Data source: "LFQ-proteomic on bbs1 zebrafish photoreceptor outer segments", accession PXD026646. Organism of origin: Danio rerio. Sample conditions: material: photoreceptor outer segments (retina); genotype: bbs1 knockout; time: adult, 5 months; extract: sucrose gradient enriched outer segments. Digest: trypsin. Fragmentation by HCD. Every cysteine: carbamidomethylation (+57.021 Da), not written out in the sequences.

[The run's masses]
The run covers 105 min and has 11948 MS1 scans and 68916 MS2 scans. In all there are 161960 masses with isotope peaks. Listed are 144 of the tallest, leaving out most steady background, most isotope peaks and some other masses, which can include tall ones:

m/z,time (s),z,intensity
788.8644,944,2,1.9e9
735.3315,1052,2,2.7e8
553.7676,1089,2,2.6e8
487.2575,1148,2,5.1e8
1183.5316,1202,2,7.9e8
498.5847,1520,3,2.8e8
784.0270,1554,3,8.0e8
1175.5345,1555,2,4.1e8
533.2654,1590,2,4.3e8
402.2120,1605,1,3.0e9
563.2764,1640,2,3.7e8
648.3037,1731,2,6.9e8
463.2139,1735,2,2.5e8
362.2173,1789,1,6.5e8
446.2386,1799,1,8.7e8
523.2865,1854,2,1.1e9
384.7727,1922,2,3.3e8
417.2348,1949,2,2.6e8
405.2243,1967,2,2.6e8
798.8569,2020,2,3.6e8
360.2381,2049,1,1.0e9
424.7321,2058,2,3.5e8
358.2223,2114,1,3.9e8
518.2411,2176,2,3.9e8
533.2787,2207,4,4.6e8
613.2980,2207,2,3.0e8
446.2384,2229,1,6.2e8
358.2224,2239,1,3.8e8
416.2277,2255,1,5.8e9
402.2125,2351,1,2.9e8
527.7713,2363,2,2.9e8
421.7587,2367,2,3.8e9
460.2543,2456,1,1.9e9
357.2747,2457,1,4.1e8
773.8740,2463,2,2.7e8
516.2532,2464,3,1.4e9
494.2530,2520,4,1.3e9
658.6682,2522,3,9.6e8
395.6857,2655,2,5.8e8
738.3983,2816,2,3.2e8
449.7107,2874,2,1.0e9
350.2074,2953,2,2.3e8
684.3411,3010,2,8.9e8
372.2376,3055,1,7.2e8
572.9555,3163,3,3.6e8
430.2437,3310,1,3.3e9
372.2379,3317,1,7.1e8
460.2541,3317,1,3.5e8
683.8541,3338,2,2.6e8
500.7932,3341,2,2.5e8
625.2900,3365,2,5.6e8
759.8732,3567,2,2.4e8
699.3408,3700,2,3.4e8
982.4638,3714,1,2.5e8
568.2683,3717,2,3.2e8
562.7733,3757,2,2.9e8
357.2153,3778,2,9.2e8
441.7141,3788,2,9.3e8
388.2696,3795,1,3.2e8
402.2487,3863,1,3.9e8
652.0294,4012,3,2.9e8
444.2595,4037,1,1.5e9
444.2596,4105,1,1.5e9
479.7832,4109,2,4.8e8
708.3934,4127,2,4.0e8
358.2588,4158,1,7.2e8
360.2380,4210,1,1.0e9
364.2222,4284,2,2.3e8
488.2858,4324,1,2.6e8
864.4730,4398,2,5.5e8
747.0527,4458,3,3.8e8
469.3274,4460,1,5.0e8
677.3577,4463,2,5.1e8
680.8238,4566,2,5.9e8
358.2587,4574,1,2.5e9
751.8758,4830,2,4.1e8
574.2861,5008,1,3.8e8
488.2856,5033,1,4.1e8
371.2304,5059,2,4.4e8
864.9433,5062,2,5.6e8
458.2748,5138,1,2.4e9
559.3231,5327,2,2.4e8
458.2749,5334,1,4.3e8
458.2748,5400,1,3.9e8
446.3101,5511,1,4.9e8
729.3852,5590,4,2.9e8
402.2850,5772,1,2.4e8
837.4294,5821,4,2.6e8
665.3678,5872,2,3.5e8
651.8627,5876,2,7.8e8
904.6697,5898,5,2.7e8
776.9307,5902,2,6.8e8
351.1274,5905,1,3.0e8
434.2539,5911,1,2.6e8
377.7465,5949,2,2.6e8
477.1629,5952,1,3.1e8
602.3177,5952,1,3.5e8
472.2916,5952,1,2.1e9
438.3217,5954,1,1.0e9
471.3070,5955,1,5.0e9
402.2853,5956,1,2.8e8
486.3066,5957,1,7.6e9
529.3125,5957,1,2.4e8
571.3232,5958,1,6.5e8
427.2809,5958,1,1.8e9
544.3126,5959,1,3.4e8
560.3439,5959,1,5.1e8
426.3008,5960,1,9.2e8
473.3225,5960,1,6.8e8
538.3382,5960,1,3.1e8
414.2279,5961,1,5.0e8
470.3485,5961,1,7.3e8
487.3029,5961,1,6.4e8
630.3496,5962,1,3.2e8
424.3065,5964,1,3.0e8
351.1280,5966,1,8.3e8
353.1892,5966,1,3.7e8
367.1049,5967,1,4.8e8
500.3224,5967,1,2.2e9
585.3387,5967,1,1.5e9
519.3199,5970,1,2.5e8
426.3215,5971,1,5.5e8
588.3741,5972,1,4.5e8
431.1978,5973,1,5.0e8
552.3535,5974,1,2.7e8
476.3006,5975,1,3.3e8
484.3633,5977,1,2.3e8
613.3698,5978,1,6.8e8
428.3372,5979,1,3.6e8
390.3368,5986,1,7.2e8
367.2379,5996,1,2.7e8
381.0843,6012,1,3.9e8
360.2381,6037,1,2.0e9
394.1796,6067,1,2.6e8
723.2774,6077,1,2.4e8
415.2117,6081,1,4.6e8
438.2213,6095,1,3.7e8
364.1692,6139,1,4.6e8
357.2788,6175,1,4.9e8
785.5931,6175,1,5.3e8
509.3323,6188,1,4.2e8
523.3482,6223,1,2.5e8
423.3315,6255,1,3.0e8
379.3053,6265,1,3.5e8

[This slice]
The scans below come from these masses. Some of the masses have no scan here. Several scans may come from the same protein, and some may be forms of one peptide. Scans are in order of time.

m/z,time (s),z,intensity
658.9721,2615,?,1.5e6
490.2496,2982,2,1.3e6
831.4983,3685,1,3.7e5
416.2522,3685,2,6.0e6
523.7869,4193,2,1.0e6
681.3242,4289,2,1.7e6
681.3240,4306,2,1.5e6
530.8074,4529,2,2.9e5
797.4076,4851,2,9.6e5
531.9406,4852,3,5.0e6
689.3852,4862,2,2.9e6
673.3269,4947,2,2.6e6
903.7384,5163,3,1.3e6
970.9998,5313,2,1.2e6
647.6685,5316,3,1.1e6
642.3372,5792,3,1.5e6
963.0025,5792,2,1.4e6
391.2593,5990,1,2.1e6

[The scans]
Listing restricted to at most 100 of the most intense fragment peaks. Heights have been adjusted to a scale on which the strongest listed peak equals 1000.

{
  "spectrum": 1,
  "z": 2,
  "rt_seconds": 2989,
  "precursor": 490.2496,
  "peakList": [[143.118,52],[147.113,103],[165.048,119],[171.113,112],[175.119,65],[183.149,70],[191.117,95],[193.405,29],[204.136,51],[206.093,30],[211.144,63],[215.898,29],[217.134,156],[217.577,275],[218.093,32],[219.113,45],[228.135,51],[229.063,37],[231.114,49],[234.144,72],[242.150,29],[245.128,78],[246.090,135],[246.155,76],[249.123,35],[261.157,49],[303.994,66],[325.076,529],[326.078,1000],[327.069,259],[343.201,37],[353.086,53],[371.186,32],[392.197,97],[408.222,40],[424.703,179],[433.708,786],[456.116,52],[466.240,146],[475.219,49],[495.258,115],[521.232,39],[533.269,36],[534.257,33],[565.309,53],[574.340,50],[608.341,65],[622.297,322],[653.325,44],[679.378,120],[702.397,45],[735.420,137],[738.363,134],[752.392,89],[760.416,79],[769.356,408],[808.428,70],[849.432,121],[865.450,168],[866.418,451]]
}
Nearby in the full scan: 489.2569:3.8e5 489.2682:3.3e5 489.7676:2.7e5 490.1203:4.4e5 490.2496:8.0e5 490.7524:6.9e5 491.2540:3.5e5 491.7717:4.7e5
Identified fragments: 147.113: y1 +K, 204.136: y2 +G, 261.157: y3 +G, 392.197: y4 +M, 521.232: y5 +E, 622.297: y6 +T, 769.356: y7 +F, 866.418: y8 +P, 433.708: y8²⁺, 211.144: b2 +IP, 424.703: y8-H2O²⁺, 183.149: a2, 246.090: int. MGG, 475.219: int. PFTE
Match: IPFTEMGGK
Probability: 99%
Lower-ranked matches: n/a

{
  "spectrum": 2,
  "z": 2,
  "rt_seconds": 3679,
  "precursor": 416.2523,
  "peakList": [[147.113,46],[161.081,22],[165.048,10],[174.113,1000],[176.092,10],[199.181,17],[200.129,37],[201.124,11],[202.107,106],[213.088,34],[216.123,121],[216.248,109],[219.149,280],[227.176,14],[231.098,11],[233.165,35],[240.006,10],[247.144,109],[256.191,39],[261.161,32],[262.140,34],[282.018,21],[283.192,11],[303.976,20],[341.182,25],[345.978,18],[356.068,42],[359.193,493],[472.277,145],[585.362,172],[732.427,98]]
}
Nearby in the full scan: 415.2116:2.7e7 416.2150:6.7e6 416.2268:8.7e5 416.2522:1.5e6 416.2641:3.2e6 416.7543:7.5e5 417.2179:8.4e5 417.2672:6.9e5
Identified fragments: 147.113: y1 +K, 262.140: y2 +D, 359.193: y3 +P, 472.277: y4 +L, 585.362: y5 +I, 732.427: y6 +F, 247.144: b2 +VF, 341.182: y3-H2O, 219.149: a2, 199.181: int. IL-CO, 213.088: int. PD, 227.176: int. IL, 233.165: int. FI-CO, 261.161: int. FI
Match: VFILPDK
Probability: 99%
Lower-ranked matches: n/a

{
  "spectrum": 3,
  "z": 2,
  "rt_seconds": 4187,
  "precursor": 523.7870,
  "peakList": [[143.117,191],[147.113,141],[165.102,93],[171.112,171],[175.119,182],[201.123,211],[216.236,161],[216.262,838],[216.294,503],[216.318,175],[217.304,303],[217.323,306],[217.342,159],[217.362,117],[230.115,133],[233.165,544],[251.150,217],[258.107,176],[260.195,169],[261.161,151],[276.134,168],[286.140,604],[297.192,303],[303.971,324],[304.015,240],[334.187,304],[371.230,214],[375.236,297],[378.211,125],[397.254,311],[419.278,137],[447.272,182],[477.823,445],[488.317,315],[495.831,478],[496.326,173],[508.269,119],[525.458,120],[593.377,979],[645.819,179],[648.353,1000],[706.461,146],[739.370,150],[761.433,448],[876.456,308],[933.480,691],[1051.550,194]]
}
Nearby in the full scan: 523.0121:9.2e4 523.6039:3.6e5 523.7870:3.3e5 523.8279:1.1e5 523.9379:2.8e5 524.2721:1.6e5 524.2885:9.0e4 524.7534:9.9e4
Identified fragments: 175.119: y1 +R, 375.236: y3 +SL, 488.317: y4 +I, 648.353: y5 +C, 761.433: y6 +I, 876.456: y7 +D, 933.480: y8 +G, 171.112: b2 +LG, 286.140: b3 +D, 143.117: a2
Match: LGDICISLR
Probability: 65%
Lower-ranked matches: LGDICLSLR (confidence 35%)

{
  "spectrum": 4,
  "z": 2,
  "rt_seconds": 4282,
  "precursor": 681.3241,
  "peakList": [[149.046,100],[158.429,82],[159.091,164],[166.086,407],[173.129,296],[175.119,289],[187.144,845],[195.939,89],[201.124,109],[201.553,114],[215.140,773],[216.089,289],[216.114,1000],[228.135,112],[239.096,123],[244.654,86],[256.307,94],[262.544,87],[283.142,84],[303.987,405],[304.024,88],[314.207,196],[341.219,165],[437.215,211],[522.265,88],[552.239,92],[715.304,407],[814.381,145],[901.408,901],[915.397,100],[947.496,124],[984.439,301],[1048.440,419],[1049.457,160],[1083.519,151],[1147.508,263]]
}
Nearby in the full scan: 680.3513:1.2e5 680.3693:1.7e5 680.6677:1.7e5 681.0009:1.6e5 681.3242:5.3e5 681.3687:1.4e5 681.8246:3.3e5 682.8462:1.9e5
Identified fragments: 175.119: y1 +R, 437.215: y3 +FD, 552.239: y4 +D, 715.304: y5 +Y, 814.381: y6 +V, 901.408: y7 +S, 1048.440: y8 +M[Oxidation], 1147.508: y9 +V, 215.140: b2 +TL, 314.207: b3 +V, 984.439: y8-CH4SO, 187.144: a2
Match: TLVM[Oxidation]SVYDFDR
Probability: 99%
Lower-ranked matches: n/a

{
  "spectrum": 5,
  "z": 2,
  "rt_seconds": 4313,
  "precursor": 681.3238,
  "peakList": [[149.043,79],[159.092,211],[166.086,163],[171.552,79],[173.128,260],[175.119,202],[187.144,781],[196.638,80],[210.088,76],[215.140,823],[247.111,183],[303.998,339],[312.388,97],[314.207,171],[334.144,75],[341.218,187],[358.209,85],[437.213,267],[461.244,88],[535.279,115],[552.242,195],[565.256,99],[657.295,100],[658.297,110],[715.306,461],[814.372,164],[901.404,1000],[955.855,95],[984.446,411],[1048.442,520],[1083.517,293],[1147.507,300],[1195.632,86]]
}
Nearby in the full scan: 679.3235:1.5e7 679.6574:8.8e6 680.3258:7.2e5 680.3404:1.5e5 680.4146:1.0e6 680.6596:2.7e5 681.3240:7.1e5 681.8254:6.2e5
The same precursor as scan 4. Recurring here: scan 4's y1, y3, y4, y5, y6, y7, y8 and y9.
Identified fragments: 175.119: y1 +R, 437.213: y3 +FD, 552.242: y4 +D, 715.306: y5 +Y, 814.372: y6 +V, 901.404: y7 +S, 1048.442: y8 +M[Oxidation], 1147.507: y9 +V, 215.140: b2 +TL, 314.207: b3 +V, 461.244: b4 +M[Oxidation], 984.446: y8-CH4SO, 1083.517: y9-CH4SO, 565.256: y9-H2O²⁺, 187.144: a2, 247.111: int. VM[Oxidation], 334.144: int. VM[Oxidation]S
Match: TLVM[Oxidation]SVYDFDR
Probability: 99%
Lower-ranked matches: n/a

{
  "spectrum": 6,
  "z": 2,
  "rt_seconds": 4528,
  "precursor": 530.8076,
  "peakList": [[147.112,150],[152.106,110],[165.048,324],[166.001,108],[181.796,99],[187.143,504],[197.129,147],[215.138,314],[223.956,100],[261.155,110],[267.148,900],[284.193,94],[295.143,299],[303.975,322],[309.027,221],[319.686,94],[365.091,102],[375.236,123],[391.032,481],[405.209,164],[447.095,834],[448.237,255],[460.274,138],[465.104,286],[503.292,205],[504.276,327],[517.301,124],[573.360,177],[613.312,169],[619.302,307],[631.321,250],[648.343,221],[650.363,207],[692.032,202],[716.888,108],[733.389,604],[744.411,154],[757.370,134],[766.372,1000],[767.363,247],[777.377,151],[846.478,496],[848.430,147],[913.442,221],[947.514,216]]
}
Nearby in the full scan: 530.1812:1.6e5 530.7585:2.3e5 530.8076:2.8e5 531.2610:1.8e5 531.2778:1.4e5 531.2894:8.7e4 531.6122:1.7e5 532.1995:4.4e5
Identified fragments: 147.112: y1 +K, 460.274: y4 +LEA, 573.360: y5 +I, 733.389: y6 +C, 846.478: y7 +I, 947.514: y8 +T, 215.138: b2 +LT, 197.129: b2-H2O, 187.143: a2
Match: LTICILEAK
Probability: 99%
Lower-ranked matches: n/a
Probably co-isolated: FFFDVGSNK/2 at m/z 530.76, with 261.155: y2, 295.143: b2, 405.209: y4, 504.276: y5, 619.302: y6, 766.372: y7, 913.442: y8

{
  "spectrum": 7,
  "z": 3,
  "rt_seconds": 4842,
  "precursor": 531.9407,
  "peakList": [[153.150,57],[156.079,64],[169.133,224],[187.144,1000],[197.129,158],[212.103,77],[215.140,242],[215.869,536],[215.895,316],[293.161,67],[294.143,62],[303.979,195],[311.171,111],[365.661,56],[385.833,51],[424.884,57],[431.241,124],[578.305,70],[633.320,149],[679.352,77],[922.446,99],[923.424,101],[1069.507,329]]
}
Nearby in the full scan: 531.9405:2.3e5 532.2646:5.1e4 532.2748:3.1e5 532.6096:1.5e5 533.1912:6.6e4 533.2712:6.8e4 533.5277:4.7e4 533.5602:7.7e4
Identified fragments: 431.241: y3 +HFK, 578.305: y4 +F, 679.352: y5 +T, 922.446: y7 +NE, 1069.507: y8 +F, 633.320: y10²⁺ +PV, 215.140: b2 +TL, 197.129: b2-H2O, 311.171: b3-H2O, 187.144: a2, 212.103: int. NP
Match: TLNPVFNETFHFK
Probability: 99%
Lower-ranked matches: n/a

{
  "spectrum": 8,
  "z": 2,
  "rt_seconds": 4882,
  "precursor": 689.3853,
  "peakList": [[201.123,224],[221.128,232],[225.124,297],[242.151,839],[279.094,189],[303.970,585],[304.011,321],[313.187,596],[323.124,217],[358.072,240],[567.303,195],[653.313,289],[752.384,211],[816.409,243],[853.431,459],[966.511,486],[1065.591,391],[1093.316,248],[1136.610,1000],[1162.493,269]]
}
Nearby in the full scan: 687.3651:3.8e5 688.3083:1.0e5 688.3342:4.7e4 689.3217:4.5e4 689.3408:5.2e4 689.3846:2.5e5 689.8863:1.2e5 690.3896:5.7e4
Identified fragments: 653.313: y5, 752.384: y6 +V, 853.431: y7 +T, 966.511: y8 +I, 1065.591: y9 +V, 1136.610: y10 +A, 242.151: b2 +IQ, 313.187: b3 +A, 225.124: b2-NH3, 201.123: int. TV
Match: IQAVITVLDYDK
Probability: 99%
Lower-ranked matches: n/a

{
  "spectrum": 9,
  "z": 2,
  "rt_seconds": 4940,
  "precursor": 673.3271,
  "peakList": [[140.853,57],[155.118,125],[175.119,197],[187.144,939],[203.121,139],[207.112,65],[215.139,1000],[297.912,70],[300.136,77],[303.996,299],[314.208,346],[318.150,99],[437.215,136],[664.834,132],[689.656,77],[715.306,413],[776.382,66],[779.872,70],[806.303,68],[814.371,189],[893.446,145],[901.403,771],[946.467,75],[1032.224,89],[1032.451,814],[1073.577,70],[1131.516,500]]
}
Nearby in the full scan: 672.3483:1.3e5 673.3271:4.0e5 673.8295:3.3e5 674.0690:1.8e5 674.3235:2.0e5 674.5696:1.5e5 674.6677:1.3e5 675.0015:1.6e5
Against scan 5, this peptide measures about 15.99 Da lighter. Recurring here: that scan's b2, b3, y1, y3, y5, y6 and y7. Shifted by that mass: scan 5's y8 to 1032.451, y9 to 1131.516.
Identified fragments: 175.119: y1 +R, 437.215: y3 +FD, 715.306: y5 +YD, 814.371: y6 +V, 901.403: y7 +S, 1032.451: y8 +M, 1131.516: y9 +V, 215.139: b2 +TL, 314.208: b3 +V, 187.144: a2, 300.136: int. VMS-H2O, 318.150: int. VMS
Match: TLVMSVYDFDR
Probability: 99%
Lower-ranked matches: n/a

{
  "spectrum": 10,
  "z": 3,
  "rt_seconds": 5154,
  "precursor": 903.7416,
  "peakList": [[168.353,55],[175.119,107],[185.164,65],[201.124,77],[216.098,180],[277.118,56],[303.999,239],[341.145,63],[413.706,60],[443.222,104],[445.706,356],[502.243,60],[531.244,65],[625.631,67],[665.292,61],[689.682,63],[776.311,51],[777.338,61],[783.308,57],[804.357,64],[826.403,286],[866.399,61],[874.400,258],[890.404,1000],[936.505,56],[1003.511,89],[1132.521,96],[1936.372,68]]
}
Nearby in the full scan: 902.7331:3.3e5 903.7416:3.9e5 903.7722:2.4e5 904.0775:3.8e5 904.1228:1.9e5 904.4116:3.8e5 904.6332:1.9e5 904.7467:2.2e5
Identified fragments: 665.292: y5, 890.404: y7 +PQ, 445.706: y7²⁺, 502.243: y8²⁺ +I, 1132.521: y9 +E, 216.098: b2 +NT, 443.222: b4 +LN, 866.399: b7 +PYY, 776.311: y6-NH3, 826.403: y7-CH4SO, 413.706: y7-CH4SO²⁺, 277.118: int. FE, 341.145: int. PQD
Match: NTLNPYYNESFSFEIPQDQM[Oxidation]QK
Probability: 90%
Lower-ranked matches: n/a

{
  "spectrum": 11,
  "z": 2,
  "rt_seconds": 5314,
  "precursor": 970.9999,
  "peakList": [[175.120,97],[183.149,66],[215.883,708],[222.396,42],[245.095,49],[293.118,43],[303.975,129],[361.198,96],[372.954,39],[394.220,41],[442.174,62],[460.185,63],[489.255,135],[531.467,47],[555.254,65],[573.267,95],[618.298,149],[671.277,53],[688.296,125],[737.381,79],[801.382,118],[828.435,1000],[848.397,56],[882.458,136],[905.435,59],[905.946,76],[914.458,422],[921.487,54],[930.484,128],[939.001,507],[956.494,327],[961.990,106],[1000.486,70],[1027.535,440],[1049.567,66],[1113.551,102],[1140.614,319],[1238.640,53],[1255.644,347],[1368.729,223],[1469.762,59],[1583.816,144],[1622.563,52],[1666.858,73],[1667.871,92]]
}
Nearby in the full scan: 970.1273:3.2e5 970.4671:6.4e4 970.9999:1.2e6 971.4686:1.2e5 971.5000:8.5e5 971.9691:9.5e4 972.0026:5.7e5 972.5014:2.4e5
Identified fragments: 175.120: y1 +R, 361.198: y2 +W, 489.255: y3 +Q, 618.298: y4 +E, 828.435: y6 +PI, 956.494: y7 +Q, 1027.535: y8 +A, 1140.614: y9 +L, 1255.644: y10 +D, 1368.729: y11 +L, 1469.762: y12 +T, 1583.816: y13 +N, 573.267: b5, 801.382: b7 +LD, 914.458: b8 +L, 1113.551: b10 +AQ, 1666.858: y14-CH4SO, 905.946: y15-NH3²⁺, 555.254: b5-H2O, 737.381: b7-CH4SO, 1049.567: b10-CH4SO, 183.149: a2, 939.001: precursor-CH4SO²⁺, 961.990: precursor-H2O²⁺, 245.095: int. PM[Oxidation], 460.185: int. PM[Oxidation]NT, 688.296: int. PM[Oxidation]NTLD, 1667.871: y14-CH4SO iso1
Match: IPM[Oxidation]NTLDLAQPIEQWR
Probability: 99%
Lower-ranked matches: n/a

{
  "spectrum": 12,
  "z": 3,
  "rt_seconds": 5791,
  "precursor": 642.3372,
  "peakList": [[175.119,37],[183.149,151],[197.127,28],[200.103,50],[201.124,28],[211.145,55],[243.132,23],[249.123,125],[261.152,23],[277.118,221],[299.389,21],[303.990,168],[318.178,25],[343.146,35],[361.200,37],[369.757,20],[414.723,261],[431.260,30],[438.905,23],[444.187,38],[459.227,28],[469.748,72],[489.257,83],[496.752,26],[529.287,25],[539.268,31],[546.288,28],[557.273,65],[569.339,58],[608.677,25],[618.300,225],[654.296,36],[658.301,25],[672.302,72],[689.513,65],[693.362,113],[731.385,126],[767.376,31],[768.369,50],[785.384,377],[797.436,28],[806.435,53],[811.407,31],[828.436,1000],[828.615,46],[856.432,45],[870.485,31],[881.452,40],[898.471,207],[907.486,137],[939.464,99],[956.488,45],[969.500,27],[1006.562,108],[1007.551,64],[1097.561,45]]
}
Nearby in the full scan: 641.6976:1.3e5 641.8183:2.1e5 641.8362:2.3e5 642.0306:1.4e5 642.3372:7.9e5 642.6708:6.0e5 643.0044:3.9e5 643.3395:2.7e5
Against scan 11, this peptide measures about 16.00 Da lighter. Recurring here: scan 11's y1, y2, y3, y4, y6 and y7. Moved by the same mass: that scan's b5 to 557.273, b7 to 785.384, b8 to 898.471, b10 to 1097.561.
Identified fragments: 175.119: y1 +R, 361.200: y2 +W, 489.257: y3 +Q, 618.300: y4 +E, 731.385: y5 +I, 828.436: y6 +P, 414.723: y6²⁺, 956.488: y7 +Q, 211.145: b2 +IP, 557.273: b5 +MNT, 785.384: b7 +LD, 898.471: b8 +L, 969.500: b9 +A, 1097.561: b10 +Q, 811.407: y6-NH3, 939.464: y7-NH3, 469.748: y7-H2O²⁺, 539.268: b5-H2O, 767.376: b7-H2O, 768.369: b7-NH3, 881.452: b8-NH3, 183.149: a2, 200.103: int. AQ, 243.132: int. IE, 343.146: int. PMN, 444.187: int. EQW, 672.302: int. PMNTLD
Match: IPMNTLDLAQPIEQWR
Probability: 98%
Lower-ranked matches: n/a

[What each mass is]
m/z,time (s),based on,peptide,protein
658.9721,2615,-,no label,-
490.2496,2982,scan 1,IPFTEMGGK,syt2a
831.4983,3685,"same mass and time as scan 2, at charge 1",VFILPDK,syt2a
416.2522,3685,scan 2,VFILPDK,syt2a
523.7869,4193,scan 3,LGDICISLR (I or L uncertain),syt2a
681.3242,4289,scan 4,TLVM[Oxidation]SVYDFDR,syt2a
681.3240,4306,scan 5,TLVM[Oxidation]SVYDFDR,syt2a
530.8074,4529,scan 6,LTICILEAK,syt2a
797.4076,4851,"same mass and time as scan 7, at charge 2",TLNPVFNETFHFK,syt2a
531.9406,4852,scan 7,TLNPVFNETFHFK,syt2a
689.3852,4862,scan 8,IQAVITVLDYDK,syt2a
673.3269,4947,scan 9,TLVMSVYDFDR,syt2a
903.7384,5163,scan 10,NTLNPYYNESFSFEIPQDQM[Oxidation]QK,syt2a
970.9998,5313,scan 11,IPM[Oxidation]NTLDLAQPIEQWR,syt2a
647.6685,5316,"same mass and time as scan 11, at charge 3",IPM[Oxidation]NTLDLAQPIEQWR,syt2a
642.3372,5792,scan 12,IPMNTLDLAQPIEQWR,syt2a
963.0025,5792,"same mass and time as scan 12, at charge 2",IPMNTLDLAQPIEQWR,syt2a
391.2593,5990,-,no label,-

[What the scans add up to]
- Scans 1, 2, 3, 4, 5, 6, 7, 8, 9, 10, 11 and 12: 9 peptides of Synaptotagmin-2 isoform X1 (syt2a, A0AC58INT1). These scans cover residues 189-195, 207-239, 251-266, 279-287, 295-303 and 339-372 of its 430 residues.